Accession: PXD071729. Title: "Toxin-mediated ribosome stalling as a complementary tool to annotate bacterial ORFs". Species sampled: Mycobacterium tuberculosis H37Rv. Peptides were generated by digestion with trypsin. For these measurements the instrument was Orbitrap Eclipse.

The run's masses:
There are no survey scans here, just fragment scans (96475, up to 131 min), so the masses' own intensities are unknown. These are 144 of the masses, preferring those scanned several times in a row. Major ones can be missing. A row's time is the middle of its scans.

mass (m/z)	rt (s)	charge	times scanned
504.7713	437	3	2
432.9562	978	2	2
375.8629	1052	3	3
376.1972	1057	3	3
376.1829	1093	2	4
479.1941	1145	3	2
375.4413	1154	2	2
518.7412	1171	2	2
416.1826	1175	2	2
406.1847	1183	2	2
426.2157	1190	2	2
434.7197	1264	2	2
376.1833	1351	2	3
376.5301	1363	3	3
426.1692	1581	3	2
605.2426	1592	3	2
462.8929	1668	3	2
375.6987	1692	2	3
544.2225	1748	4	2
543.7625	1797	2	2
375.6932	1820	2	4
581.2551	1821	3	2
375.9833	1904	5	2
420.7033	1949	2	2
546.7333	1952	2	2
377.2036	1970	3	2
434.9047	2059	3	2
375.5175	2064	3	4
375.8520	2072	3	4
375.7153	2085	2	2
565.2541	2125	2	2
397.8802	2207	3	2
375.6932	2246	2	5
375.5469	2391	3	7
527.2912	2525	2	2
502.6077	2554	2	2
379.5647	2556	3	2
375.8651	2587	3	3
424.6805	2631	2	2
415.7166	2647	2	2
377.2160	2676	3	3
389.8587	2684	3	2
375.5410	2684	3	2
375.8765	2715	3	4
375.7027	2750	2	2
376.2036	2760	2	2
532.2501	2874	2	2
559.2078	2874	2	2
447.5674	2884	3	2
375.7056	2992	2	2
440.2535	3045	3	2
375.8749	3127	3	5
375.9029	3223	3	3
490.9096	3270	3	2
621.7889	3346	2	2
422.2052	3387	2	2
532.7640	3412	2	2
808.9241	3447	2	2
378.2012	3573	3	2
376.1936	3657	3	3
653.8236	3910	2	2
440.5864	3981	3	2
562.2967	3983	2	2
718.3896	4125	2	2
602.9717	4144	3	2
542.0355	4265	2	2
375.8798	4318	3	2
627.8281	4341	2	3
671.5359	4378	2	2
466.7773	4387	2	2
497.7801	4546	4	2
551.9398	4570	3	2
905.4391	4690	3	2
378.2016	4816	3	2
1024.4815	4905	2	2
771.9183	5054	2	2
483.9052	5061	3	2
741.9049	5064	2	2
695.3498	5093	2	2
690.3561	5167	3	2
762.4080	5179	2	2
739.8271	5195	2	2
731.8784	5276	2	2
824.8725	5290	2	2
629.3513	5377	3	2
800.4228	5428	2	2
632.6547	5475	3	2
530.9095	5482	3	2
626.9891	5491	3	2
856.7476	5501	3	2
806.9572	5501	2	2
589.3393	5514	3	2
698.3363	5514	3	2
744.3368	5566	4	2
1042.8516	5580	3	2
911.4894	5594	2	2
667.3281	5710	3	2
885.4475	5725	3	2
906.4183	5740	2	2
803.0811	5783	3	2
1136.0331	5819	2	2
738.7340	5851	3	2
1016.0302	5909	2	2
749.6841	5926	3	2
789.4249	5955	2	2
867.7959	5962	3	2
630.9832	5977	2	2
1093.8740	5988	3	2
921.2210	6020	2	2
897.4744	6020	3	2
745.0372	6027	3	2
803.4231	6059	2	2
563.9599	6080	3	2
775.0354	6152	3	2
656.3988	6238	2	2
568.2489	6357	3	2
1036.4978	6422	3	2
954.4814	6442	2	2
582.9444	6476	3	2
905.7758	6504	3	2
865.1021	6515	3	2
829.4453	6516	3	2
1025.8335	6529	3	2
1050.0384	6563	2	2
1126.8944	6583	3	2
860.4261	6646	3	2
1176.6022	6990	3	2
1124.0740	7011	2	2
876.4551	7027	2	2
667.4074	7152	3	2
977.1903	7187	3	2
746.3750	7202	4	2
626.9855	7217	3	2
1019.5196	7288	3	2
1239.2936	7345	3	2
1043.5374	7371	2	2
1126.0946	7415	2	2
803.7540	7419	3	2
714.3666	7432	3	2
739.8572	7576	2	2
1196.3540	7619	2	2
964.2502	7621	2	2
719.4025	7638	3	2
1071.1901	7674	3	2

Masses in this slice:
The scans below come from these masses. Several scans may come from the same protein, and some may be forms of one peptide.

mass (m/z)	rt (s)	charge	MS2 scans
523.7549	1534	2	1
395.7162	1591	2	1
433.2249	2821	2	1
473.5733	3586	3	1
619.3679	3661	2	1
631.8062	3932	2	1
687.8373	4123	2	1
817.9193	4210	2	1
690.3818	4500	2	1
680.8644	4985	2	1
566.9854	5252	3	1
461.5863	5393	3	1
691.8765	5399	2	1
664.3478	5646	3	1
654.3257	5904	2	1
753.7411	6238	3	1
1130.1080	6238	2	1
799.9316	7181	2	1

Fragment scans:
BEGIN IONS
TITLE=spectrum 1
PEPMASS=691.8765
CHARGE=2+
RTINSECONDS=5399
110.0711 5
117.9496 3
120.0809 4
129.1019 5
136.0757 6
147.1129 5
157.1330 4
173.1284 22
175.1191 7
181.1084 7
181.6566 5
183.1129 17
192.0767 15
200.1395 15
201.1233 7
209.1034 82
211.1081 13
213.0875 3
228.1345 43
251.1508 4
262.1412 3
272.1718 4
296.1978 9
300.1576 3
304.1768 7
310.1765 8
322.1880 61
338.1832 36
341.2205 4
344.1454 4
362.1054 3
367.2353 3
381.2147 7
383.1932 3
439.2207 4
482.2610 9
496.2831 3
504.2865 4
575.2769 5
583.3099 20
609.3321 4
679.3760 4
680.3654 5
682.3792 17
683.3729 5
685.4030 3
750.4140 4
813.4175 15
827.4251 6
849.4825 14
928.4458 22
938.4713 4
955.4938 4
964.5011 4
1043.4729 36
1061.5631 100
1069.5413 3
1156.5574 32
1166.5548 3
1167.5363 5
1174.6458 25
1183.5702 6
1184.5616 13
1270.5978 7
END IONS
Best candidate: AHLPDVALLDYR (high, 99%)
Protein: Probable transcriptional regulatory protein NarL (narL, P9WGM5)
Marked peaks: 1061.5631 = y9 | 209.1034 = b2 | 322.1880 = b3 | 338.1832 = y2 | 1174.6458 = y10 | 849.4825 = y7 | 181.1084 = a2 | 175.1191 = y1 | 304.1768 = b3-H2O | 136.0757 = immonium Y | 110.0711 = immonium H | 964.5011 = y8 | 750.4140 = y6 | 251.1508 = internal HL | 679.3760 = y5 | 383.1932 = internal PDVA | 213.0875 = internal PD
Likely also present: LNLDDMVTTAYK, 2+, precursor 692.34. Ions: 147.1129 = y1 | 228.1345 = b2 | 310.1765 = y2 | 341.2205 = b3 | 381.2147 = y3 | 482.2610 = y4 | 583.3099 = y5 | 682.3792 = y6 | 813.4175 = y7 | 928.4458 = y8 | 1043.4729 = y9 | 1156.5574 = y10 | 1270.5978 = y11

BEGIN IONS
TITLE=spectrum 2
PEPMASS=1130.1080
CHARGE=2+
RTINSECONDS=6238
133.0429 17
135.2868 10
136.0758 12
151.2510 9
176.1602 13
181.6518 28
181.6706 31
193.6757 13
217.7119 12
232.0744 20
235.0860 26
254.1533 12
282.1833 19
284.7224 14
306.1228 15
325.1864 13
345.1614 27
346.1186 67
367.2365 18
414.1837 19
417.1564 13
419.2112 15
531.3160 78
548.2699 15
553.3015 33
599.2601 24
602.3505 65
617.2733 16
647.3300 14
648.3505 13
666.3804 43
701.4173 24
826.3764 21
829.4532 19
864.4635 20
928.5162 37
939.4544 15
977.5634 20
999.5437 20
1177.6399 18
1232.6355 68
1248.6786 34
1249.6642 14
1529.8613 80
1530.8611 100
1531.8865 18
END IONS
Best candidate: IAC[+57.0215]GQSIPAIAAELYVAPSTVK (fairly high, 90%)
Protein: Probable transcriptional regulatory protein NarL (narL, P9WGM5)
Marked peaks: 1530.8611 = y15 M+1 | 1529.8613 = y15 | 531.3160 = y5 | 346.1186 = internal C[+57.0215]GQ | 602.3505 = y6 | 1248.6786 = y12 | 553.3015 = internal PAIAAE | 345.1614 = b3 | 701.4173 = y7 | 599.2601 = b6-H2O | 977.5634 = y9 | 282.1833 = internal IPA | 1177.6399 = y11 | 133.0429 = immonium C(cam) | 617.2733 = b6 | 417.1564 = internal AC[+57.0215]GQ | 136.0758 = immonium Y

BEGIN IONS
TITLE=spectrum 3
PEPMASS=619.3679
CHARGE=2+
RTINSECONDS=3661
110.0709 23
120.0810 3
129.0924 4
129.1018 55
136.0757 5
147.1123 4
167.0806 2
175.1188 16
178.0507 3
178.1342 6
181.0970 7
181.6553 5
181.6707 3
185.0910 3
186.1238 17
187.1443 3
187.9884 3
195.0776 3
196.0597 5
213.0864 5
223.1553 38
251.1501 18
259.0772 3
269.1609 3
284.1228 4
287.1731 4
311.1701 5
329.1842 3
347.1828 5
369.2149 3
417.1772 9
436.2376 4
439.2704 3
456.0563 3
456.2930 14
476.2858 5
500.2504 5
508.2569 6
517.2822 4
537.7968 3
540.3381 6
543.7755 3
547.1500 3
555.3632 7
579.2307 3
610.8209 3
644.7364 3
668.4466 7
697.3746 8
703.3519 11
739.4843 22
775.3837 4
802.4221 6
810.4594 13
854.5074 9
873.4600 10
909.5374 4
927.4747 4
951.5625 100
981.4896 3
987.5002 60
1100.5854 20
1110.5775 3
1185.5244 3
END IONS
Best candidate: TGKPDALVPLAR (high, 99%)
Protein: OXPP cycle protein OpcA (opcA, O06813)
Marked peaks: 951.5625 = y9 | 739.4843 = y7 | 175.1188 = y1 | 456.2930 = y4 | 854.5074 = y8 | 555.3632 = y5 | 668.4466 = y6 | 540.3381 = y10^2 | 476.2858 = y9^2 | 284.1228 = internal PDA | 287.1731 = b3 | 439.2704 = y4-NH3 | 269.1609 = b3-H2O
Likely also present: HINAVWGVGER, 2+, precursor 619.33. Ions: 251.1501 = b2 | 703.3519 = y6 | 802.4221 = y7 | 873.4600 = y8 | 987.5002 = y9 | 1100.5854 = y10

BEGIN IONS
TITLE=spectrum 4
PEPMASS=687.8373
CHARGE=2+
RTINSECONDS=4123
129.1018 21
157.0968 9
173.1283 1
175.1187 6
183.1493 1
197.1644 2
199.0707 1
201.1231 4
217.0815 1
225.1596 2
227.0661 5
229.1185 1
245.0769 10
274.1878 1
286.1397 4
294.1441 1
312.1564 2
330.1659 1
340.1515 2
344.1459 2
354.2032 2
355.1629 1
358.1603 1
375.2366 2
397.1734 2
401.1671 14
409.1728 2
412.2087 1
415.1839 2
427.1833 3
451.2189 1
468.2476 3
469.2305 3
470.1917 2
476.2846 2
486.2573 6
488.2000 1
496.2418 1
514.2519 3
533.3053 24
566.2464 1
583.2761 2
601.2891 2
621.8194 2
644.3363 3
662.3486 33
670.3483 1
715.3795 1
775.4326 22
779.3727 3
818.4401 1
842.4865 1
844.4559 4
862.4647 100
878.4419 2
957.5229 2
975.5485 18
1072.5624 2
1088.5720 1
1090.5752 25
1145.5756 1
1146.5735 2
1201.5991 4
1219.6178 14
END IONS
Best candidate: MPGMDGAQVAAAVR as its M+1 isotope (medium, 80%)
Protein: Probable transcriptional regulatory protein NarL (narL, P9WGM5), if the peptide is right
Marked peaks: 175.1187 = y1 | 957.5229 = y10 | 621.8194 = y13^2 | 1146.5735 = y12 M+1 | 842.4865 = y9 | 1145.5756 = y12 | 274.1878 = y2

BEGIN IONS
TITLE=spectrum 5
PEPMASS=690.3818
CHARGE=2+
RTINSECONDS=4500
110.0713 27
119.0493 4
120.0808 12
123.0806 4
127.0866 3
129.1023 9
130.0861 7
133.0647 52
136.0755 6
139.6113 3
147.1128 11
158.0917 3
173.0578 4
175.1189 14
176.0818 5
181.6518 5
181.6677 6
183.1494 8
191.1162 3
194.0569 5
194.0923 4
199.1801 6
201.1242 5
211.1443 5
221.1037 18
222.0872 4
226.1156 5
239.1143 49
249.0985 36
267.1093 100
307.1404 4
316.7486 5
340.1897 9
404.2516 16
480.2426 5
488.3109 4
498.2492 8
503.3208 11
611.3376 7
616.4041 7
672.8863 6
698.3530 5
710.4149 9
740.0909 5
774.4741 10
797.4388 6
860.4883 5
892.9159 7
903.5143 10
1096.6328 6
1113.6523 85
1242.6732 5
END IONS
Best candidate: HEPIESALVSGLK (high, 99%)
Protein: OXPP cycle protein OpcA (opcA, O06813)
Marked peaks: 267.1093 = b2 | 1113.6523 = y11 | 239.1143 = a2 | 249.0985 = b2-H2O | 110.0713 = immonium H | 404.2516 = y4 | 503.3208 = y5 | 147.1128 = y1 | 903.5143 = y9 | 774.4741 = y8 | 340.1897 = internal EPI | 129.1023 = y1-H2O | 183.1494 = internal PI-CO | 611.3376 = internal PIESAL | 130.0861 = y1-NH3 | 616.4041 = y6 | 1096.6328 = y11-NH3 | 211.1443 = internal PI

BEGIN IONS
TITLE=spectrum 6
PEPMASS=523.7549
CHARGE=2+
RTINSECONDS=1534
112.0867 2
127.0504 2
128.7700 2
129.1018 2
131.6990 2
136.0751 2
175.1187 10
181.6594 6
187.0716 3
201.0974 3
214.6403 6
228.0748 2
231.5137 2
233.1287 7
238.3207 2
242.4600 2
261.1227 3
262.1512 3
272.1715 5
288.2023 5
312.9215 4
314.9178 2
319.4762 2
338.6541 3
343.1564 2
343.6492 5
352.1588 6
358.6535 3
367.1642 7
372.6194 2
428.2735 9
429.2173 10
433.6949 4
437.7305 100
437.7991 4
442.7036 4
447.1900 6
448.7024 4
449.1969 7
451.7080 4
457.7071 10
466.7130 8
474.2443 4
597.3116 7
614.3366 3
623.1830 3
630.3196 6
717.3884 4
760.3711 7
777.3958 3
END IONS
Best candidate: GDPYADRPR (high, 99%)
Protein: OXPP cycle protein OpcA (opcA, O06813)
Marked peaks: 437.7305 = y7^2 | 429.2173 = y7-NH3^2 | 175.1187 = y1 | 428.2735 = y3 | 760.3711 = y6-NH3 | 597.3116 = y5-NH3 | 233.1287 = internal PY-CO | 447.1900 = internal DPYA | 272.1715 = y2 | 614.3366 = y5 | 261.1227 = internal PY | 777.3958 = y6 | 187.0716 = internal AD | 136.0751 = immonium Y | 112.0867 = immonium R-NH3

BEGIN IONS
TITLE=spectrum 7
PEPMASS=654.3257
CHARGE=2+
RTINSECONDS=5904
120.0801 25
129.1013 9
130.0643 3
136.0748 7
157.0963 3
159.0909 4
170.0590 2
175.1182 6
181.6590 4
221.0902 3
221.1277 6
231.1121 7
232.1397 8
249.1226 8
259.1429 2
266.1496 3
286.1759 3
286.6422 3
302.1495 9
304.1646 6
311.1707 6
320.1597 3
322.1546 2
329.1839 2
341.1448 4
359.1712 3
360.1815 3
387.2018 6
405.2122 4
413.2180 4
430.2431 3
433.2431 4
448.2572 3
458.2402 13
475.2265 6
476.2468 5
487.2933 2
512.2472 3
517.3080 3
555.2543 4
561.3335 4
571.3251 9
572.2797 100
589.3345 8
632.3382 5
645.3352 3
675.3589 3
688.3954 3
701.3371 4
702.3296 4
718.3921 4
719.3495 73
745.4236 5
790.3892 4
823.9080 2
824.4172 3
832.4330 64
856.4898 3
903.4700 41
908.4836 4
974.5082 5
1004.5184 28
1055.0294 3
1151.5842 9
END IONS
Best candidate: MVSLNSSLPGM[+15.9949]R (very low, 35%)
Protein: Uncharacterized protein (ERS007739_01526, A0A916L9X1), if the peptide is right
Marked peaks: 572.2797 = y5-NH3 | 719.3495 = b7 | 832.4330 = b8 | 231.1121 = b2 | 175.1182 = y1 | 701.3371 = b7-H2O | 413.2180 = b4-H2O | 322.1546 = y2

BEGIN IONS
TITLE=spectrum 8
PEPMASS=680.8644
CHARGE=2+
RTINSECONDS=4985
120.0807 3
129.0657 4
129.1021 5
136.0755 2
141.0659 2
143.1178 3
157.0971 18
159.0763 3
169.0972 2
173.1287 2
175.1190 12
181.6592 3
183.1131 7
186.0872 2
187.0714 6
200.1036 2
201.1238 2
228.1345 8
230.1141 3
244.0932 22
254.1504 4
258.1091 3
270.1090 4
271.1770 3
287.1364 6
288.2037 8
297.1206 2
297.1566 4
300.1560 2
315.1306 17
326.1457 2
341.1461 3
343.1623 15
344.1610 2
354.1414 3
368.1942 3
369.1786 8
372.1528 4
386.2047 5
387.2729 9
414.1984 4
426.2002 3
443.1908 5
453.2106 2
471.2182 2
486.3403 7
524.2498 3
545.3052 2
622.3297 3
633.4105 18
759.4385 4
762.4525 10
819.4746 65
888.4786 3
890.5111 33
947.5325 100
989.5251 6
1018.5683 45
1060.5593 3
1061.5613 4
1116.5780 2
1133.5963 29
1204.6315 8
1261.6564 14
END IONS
Best candidate: VGADAGAGEFVVLR (high, 99%)
Protein: OXPP cycle protein OpcA (opcA, O06813)
Marked peaks: 947.5325 = y9 | 819.4746 = y7 | 1018.5683 = y10 | 890.5111 = y8 | 1133.5963 = y11 | 244.0932 = internal GAD | 633.4105 = y5 | 157.0971 = b2 | 315.1306 = internal GADA | 343.1623 = b4 | 1261.6564 = y13 | 175.1190 = y1 | 762.4525 = y6 | 387.2729 = y3 | 288.2037 = y2 | 228.1345 = b3 | 1204.6315 = y12 | 486.3403 = y4 | 129.1021 = a2 | 386.2047 = a5 | 414.1984 = b5 | 129.0657 = internal GA | 120.0807 = immonium F | 271.1770 = y2-NH3 | 258.1091 = internal ADA | 524.2498 = b7-H2O | 622.3297 = y13-H2O^2 | 453.2106 = b6-H2O | 186.0872 = internal GAG | 1116.5780 = y11-NH3 | 471.2182 = b6 | 200.1036 = internal AGA
Likely also present: ADIATETLAEGLR, 2+, precursor 680.36. Ions: 187.0714 = b2 | 300.1560 = b3 | 545.3052 = y5 | 759.4385 = y7 | 888.4786 = y8 | 989.5251 = y9 | 1060.5593 = y10

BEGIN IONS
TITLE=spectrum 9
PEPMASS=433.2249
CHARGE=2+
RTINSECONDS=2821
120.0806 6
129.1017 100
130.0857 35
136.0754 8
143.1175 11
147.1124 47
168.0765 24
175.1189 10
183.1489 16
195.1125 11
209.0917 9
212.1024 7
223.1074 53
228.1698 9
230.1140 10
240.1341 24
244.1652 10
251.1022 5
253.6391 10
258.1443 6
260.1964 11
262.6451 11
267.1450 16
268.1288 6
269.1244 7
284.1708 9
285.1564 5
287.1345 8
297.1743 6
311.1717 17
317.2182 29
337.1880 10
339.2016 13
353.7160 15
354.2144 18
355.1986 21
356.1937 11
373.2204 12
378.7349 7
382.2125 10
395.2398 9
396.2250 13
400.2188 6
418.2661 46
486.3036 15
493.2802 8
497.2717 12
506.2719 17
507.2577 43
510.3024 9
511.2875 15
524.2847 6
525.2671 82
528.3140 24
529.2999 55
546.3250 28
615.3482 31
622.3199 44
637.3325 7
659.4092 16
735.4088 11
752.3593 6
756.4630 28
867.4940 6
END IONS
Best candidate: SYELPTR (fairly high, 90%)
Protein: Probable transcriptional regulatory protein NarL (narL, P9WGM5)
Marked peaks: 223.1074 = a2 | 615.3482 = y5 | 486.3036 = y4 | 373.2204 = y3 | 356.1937 = y3-NH3 | 175.1189 = y1 | 136.0754 = immonium Y | 251.1022 = b2
Likely also present: QGVKEPLQTGIK, 3+, precursor 433.25. Ions: 147.1124 = y1 | 260.1964 = y2 | 285.1564 = b3 | 317.2182 = y3 | 418.2661 = y4 | 546.3250 = y5 | 659.4092 = y6 | 756.4630 = y7

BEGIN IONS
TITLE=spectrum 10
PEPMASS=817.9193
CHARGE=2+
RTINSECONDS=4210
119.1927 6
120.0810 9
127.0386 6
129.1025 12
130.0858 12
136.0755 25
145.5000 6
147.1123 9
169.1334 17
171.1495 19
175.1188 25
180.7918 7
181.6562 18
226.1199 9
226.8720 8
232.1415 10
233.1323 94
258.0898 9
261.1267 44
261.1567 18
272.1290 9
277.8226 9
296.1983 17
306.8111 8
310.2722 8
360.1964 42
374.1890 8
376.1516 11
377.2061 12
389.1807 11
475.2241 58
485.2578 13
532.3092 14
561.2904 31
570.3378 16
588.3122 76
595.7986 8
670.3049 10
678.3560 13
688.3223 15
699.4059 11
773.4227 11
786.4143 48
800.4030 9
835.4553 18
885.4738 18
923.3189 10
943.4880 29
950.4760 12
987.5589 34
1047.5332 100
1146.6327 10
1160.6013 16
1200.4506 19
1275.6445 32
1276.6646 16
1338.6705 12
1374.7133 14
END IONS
Best candidate: M[+15.9949]IVDLPDTTTTAVNK (high, 99%)
Protein: OXPP cycle protein OpcA (opcA, O06813)
Marked peaks: 1047.5332 = y10 | 233.1323 = a2 | 588.3122 = b5 | 475.2241 = b4 | 261.1267 = b2 | 360.1964 = b3 | 1275.6445 = y12 | 261.1567 = y2 | 835.4553 = y8 | 296.1983 = b3-CH4SO | 1160.6013 = y11 | 1374.7133 = y13 | 532.3092 = y5 | 130.0858 = y1-NH3 | 950.4760 = y9 | 129.1025 = y1-H2O | 147.1123 = y1

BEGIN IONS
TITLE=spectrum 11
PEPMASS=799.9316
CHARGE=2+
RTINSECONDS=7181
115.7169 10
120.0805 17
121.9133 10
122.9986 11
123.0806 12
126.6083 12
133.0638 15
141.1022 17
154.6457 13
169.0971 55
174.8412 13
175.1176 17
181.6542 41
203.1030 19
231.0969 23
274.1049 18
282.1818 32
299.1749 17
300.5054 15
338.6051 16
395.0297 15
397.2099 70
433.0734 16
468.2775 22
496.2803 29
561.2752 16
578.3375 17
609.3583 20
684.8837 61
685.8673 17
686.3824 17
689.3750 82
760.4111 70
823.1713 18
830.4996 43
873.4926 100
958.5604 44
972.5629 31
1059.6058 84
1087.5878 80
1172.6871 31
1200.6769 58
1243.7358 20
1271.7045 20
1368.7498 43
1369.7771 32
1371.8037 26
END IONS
Best candidate: TEPALDVLAGWLASR (high, 99%)
Protein: OXPP cycle protein OpcA (opcA, O06813)
Marked peaks: 873.4926 = y8 | 689.3750 = y6 | 1087.5878 = y10 | 397.2099 = internal PALD | 760.4111 = y7 | 684.8837 = y13^2 | 1200.6769 = y11 | 169.0971 = internal PA | 1368.7498 = y13 | 282.1818 = internal PAL | 972.5629 = y9 | 231.0969 = b2 | 1271.7045 = y12 | 609.3583 = internal PALDVL | 203.1030 = a2 | 141.1022 = internal PA-CO | 175.1176 = y1
Likely also present: DGTITGLAVEAGAAITQGTVLAEIK, 3+, precursor 800.44. Ions: 274.1049 = b3 | 830.4996 = y8 | 958.5604 = y9 | 1059.6058 = y10 | 1172.6871 = y11

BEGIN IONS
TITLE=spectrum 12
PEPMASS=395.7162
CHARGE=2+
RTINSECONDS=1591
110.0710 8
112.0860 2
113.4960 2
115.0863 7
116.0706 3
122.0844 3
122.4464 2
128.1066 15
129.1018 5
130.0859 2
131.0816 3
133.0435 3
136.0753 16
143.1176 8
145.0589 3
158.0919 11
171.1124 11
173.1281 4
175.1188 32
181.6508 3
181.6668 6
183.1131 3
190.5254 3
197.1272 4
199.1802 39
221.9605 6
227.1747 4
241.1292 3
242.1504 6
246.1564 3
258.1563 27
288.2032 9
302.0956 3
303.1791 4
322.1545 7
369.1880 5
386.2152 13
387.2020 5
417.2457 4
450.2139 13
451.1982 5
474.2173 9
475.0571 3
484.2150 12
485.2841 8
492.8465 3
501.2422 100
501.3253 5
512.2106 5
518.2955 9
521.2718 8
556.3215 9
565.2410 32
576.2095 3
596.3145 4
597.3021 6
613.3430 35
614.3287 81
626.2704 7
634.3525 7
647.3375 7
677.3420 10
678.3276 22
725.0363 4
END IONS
Best candidate: IGAVAM[+15.9949]GR (fairly high, 85%)
Protein: OXPP cycle protein OpcA (opcA, O06813)
Marked peaks: 613.3430 = y7-CH4SO | 175.1188 = y1 | 450.2139 = y4 | 386.2152 = y4-CH4SO | 158.0919 = y1-NH3 | 171.1124 = b2 | 677.3420 = y7 | 556.3215 = y6-CH4SO | 143.1176 = a2 | 485.2841 = y5-CH4SO | 242.1504 = b3 | 387.2020 = parent-NH3^2 | 112.0860 = immonium R-NH3

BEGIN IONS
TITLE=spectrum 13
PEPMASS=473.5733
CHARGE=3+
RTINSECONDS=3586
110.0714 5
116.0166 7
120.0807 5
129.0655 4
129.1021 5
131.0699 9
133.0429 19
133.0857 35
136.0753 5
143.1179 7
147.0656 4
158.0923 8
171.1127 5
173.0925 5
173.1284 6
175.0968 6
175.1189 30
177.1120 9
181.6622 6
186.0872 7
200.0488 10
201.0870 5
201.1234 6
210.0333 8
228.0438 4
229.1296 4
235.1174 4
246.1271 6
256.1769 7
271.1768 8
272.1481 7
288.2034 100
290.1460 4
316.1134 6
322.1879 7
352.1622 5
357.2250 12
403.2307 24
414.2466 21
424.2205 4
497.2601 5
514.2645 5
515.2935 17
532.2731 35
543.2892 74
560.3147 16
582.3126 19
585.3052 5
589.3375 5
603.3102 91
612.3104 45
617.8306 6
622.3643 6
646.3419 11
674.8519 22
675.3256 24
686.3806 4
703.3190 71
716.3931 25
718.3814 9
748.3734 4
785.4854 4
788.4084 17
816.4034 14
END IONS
Best candidate: RVTGEC[+57.0215]LAEDLR (high, 99%)
Protein: OXPP cycle protein OpcA (opcA, O06813)
Marked peaks: 288.2034 = y2 | 603.3102 = y5 | 543.2892 = b5 | 703.3190 = b6 | 532.2731 = y4 | 175.1189 = y1 | 716.3931 = y6 | 675.3256 = a6 | 403.2307 = y3 | 414.2466 = b4 | 133.0429 = immonium C(cam) | 788.4084 = a7 | 515.2935 = a5 | 816.4034 = b7 | 357.2250 = b3 | 158.0923 = y1-NH3 | 271.1768 = y2-NH3 | 272.1481 = b5^2 | 256.1769 = b2 | 201.1234 = internal VT | 173.1284 = internal VT-CO | 316.1134 = internal AED | 514.2645 = y4-H2O | 173.0925 = internal AE-CO | 352.1622 = b6^2 | 201.0870 = internal AE | 120.0807 = b2-NH3^2 | 585.3052 = y5-H2O

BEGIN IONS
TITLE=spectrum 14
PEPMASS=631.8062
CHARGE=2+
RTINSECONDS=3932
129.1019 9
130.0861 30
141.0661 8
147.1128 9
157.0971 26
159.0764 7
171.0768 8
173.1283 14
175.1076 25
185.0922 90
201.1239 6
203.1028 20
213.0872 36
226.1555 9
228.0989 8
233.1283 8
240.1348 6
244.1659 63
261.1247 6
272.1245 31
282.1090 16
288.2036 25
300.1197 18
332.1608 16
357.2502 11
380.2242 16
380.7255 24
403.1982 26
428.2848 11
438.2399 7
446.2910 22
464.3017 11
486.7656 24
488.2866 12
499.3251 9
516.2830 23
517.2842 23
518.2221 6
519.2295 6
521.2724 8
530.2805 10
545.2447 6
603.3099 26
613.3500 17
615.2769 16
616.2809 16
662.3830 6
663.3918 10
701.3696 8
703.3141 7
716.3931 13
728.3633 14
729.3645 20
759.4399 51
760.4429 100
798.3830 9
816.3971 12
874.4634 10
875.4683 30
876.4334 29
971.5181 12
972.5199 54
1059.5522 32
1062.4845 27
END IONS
Relative to scan 13, the neutral mass is about 156.10 Da lighter. Shared peaks include that scan's y2, y5 and y6. Shifted by that mass: that scan's b3 to 201.1239 (b2 here).
Best candidate: VTGEC[+57.0215]LAEDLR (fairly high, 90%)
Protein: OXPP cycle protein OpcA (opcA, O06813)
Marked peaks: 876.4334 = y7 | 1062.4845 = y9 | 603.3099 = y5 | 288.2036 = y2 | 173.1283 = a2 | 716.3931 = y6 | 201.1239 = b2 | 240.1348 = b3-H2O
Likely also present: TTSPDPYAALPK, 2+, precursor 630.83. Ions: 147.1128 = y1 | 203.1028 = b2 | 244.1659 = y2 | 357.2502 = y3 | 428.2848 = y4 | 499.3251 = y5 | 662.3830 = y6 | 759.4399 = y7 | 874.4634 = y8 | 971.5181 = y9

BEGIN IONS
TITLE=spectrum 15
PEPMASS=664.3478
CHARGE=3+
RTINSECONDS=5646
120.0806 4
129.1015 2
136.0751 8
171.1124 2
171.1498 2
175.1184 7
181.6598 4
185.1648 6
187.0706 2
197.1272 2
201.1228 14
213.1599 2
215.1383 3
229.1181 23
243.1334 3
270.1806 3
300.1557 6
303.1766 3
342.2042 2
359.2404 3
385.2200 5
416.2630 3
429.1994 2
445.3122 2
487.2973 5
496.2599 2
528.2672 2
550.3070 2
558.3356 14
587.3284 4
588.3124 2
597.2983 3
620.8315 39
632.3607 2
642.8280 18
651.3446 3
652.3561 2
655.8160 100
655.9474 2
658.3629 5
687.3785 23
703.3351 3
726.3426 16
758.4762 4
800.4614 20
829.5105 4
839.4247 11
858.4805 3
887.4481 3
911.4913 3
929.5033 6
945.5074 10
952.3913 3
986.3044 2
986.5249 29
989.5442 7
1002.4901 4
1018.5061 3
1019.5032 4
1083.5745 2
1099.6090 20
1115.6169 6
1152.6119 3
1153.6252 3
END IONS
Best candidate: RLDPDEIYC[+57.0215]AALEGIKK (fairly high, 90%)
Protein: OXPP cycle protein OpcA (opcA, O06813)
Marked peaks: 726.3426 = b6 | 839.4247 = b7 | 136.0751 = immonium Y | 989.5442 = y9 | 385.2200 = b3 | 758.4762 = y7 | 829.5105 = y8 | 1002.4901 = b8 | 1153.6252 = y10 M+1 | 597.2983 = b5 | 1152.6119 = y10 | 129.1015 = y1-H2O | 445.3122 = y4
Likely also present: VELGEIEAALQR, 2+, precursor 664.36. Ions: 175.1184 = y1 | 229.1181 = b2 | 303.1766 = y2 | 342.2042 = b3 | 416.2630 = y3 | 487.2973 = y4 | 528.2672 = b5 | 558.3356 = y5 | 687.3785 = y6 | 800.4614 = y7 | 929.5033 = y8 | 986.5249 = y9 | 1099.6090 = y10

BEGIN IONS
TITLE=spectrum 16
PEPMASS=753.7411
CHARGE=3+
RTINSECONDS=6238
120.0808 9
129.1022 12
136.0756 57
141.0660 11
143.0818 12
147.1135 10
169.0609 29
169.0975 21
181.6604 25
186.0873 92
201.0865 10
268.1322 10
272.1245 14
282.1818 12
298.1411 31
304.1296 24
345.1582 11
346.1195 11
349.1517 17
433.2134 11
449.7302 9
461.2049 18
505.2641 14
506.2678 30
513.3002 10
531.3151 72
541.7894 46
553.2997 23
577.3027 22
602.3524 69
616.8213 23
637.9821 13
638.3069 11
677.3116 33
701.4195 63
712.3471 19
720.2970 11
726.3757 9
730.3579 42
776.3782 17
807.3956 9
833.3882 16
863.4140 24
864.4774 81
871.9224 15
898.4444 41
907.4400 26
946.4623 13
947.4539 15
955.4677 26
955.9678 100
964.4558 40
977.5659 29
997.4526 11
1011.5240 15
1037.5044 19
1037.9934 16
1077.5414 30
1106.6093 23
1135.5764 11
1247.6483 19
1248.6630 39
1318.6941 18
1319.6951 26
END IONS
The same neutral mass as scan 2, in a different charge state and at about the same time. Shared peaks include scan 2's b3, y5, y6, y7, y9 and y12.
Best candidate: IAC[+57.0215]GQSIPAIAAELYVAPSTVK (high, 99%)
Protein: Probable transcriptional regulatory protein NarL (narL, P9WGM5)
Marked peaks: 864.4774 = y8 | 531.3151 = y5 | 602.3524 = y6 | 701.4195 = y7 | 136.0756 = immonium Y | 730.3579 = b7 | 898.4444 = b9 | 1248.6630 = y12 | 977.5659 = y9 | 1106.6093 = y10 | 553.2997 = internal PAIAAE | 712.3471 = b7-H2O | 1011.5240 = b10 | 272.1245 = internal AAE | 282.1818 = internal IPA | 129.1022 = y1-H2O | 346.1195 = internal C[+57.0215]GQ | 345.1582 = b3 | 1135.5764 = b12-H2O | 513.3002 = y5-H2O | 147.1135 = y1
Likely also present: ANYPAEYMAGLLTSVGDDKDK, 3+, precursor 753.36. Ions: 186.0873 = b2 | 349.1517 = b3 | 505.2641 = y4 | 677.3116 = y6 | 776.3782 = y7 | 863.4140 = y8 | 964.4558 = y9 | 1077.5414 = y10 | 1247.6483 = y12

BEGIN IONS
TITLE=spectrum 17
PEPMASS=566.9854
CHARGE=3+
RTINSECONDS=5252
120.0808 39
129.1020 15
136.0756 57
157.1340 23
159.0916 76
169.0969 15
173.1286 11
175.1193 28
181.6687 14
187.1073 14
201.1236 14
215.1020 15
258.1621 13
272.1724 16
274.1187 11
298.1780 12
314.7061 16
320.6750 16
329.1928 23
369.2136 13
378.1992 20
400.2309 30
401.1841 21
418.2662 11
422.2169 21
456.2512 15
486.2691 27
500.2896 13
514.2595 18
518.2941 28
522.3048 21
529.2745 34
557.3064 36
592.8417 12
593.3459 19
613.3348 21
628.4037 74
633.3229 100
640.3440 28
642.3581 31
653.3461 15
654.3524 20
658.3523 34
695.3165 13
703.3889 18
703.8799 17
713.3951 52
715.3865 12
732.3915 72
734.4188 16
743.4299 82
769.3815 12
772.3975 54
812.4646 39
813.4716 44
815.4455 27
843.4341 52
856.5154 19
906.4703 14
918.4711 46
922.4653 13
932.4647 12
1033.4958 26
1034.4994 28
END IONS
Best candidate: RITDATNAIDPLSAIK (high, 99%)
Protein: OXPP cycle protein OpcA (opcA, O06813)
Marked peaks: 743.4299 = y7 | 628.4037 = y6 | 772.3975 = b7 | 843.4341 = b8 | 557.3064 = b5 | 658.3523 = b6 | 640.3440 = b6-H2O | 486.2691 = b4 | 422.2169 = b8^2 | 856.5154 = y8 | 320.6750 = b6-H2O^2 | 314.7061 = y6^2 | 129.1020 = y1-H2O | 201.1236 = y4-NH3^2 | 369.2136 = internal PLSA | 715.3865 = y14^2 | 298.1780 = internal PLS | 418.2662 = y4
Likely also present: LSTDPATTVVALEAGPR, 3+, precursor 566.64. Ions: 175.1193 = y1 | 272.1724 = y2 | 329.1928 = y3 | 400.2309 = y4 | 529.2745 = y5 | 642.3581 = y6 | 713.3951 = y7 | 812.4646 = y8

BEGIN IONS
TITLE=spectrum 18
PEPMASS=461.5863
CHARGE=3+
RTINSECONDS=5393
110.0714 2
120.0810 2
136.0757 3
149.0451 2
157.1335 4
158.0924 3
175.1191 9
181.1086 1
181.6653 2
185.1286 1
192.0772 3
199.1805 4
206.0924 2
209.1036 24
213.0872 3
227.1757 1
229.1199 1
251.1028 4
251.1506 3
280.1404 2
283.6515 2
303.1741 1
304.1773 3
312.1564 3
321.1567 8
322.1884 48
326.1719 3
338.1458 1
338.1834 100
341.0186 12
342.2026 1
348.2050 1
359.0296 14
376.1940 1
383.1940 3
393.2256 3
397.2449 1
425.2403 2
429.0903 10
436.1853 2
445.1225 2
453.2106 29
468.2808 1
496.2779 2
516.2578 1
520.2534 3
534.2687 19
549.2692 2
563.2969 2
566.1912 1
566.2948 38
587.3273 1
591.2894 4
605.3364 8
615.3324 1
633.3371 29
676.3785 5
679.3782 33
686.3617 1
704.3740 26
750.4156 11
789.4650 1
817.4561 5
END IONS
The same neutral mass as scan 1, in a different charge state and at about the same time. Shared peaks include that scan's b2, b3, y1, y2, y5 and y6.
Best candidate: AHLPDVALLDYR (high, 99%)
Protein: Probable transcriptional regulatory protein NarL (narL, P9WGM5)
Marked peaks: 338.1834 = y2 | 322.1884 = b3 | 566.2948 = y4 | 679.3782 = y5 | 453.2106 = y3 | 633.3371 = b6 | 704.3740 = b7 | 209.1036 = b2 | 534.2687 = b5 | 750.4156 = y6 | 175.1191 = y1 | 321.1567 = y2-NH3 | 817.4561 = b8 | 676.3785 = a7 | 157.1335 = internal AL-CO | 199.1805 = internal LL-CO | 136.0757 = immonium Y | 383.1940 = internal PDVA | 158.0924 = y1-NH3 | 312.1564 = internal PDV | 326.1719 = internal LPD | 251.1506 = internal HL | 213.0872 = internal PD | 304.1773 = b3-H2O | 436.1853 = y3-NH3 | 549.2692 = y4-NH3 | 496.2779 = internal PDVAL | 110.0714 = immonium H | 425.2403 = internal LPDV | 283.6515 = y4^2 | 342.2026 = internal LLD | 181.1086 = a2 | 185.1286 = internal AL | 227.1757 = internal LL | 516.2578 = b5-H2O | 789.4650 = a8 | 686.3617 = b7-H2O | 615.3324 = b6-H2O | 348.2050 = internal HLP | 229.1199 = internal LD

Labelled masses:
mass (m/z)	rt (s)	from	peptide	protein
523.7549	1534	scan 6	GDPYADRPR	opcA
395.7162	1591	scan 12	IGAVAM[+15.9949]GR	opcA
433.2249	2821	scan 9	SYELPTR	narL
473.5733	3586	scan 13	RVTGEC[+57.0215]LAEDLR	opcA
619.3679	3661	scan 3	TGKPDALVPLAR	opcA
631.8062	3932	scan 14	VTGEC[+57.0215]LAEDLR	opcA
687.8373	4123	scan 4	MPGMDGAQVAAAVR as its M+1 isotope (uncertain)	narL, if the peptide is right
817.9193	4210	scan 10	M[+15.9949]IVDLPDTTTTAVNK	opcA
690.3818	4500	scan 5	HEPIESALVSGLK	opcA
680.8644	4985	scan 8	VGADAGAGEFVVLR	opcA
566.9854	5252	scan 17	RITDATNAIDPLSAIK	opcA
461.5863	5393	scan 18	AHLPDVALLDYR	narL
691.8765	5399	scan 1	AHLPDVALLDYR	narL
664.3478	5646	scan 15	RLDPDEIYC[+57.0215]AALEGIKK	opcA
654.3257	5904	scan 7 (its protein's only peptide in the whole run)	MVSLNSSLPGM[+15.9949]R (only a guess)	Uncharacterized protein (A0A916L9X1), if the peptide is right (rests on one peptide)
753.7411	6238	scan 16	IAC[+57.0215]GQSIPAIAAELYVAPSTVK	narL
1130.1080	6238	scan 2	IAC[+57.0215]GQSIPAIAAELYVAPSTVK	narL
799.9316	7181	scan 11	TEPALDVLAGWLASR	opcA

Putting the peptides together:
- Scans 1, 2, 9, 16 and 18: 3 peptides of Probable transcriptional regulatory protein NarL (narL, P9WGM5). These scans cover residues 52-63, 78-84 and 166-187 of its 216 residues. Scan 4 may belong here too.
- Scans 3, 5, 6, 8, 10, 11, 12, 13, 14, 15 and 17: 11 peptides of OXPP cycle protein OpcA (opcA, O06813). These scans cover residues 1-15, 24-31, 69-77, 84-97, 144-159, 193-220 and 259-299 of its 303 residues.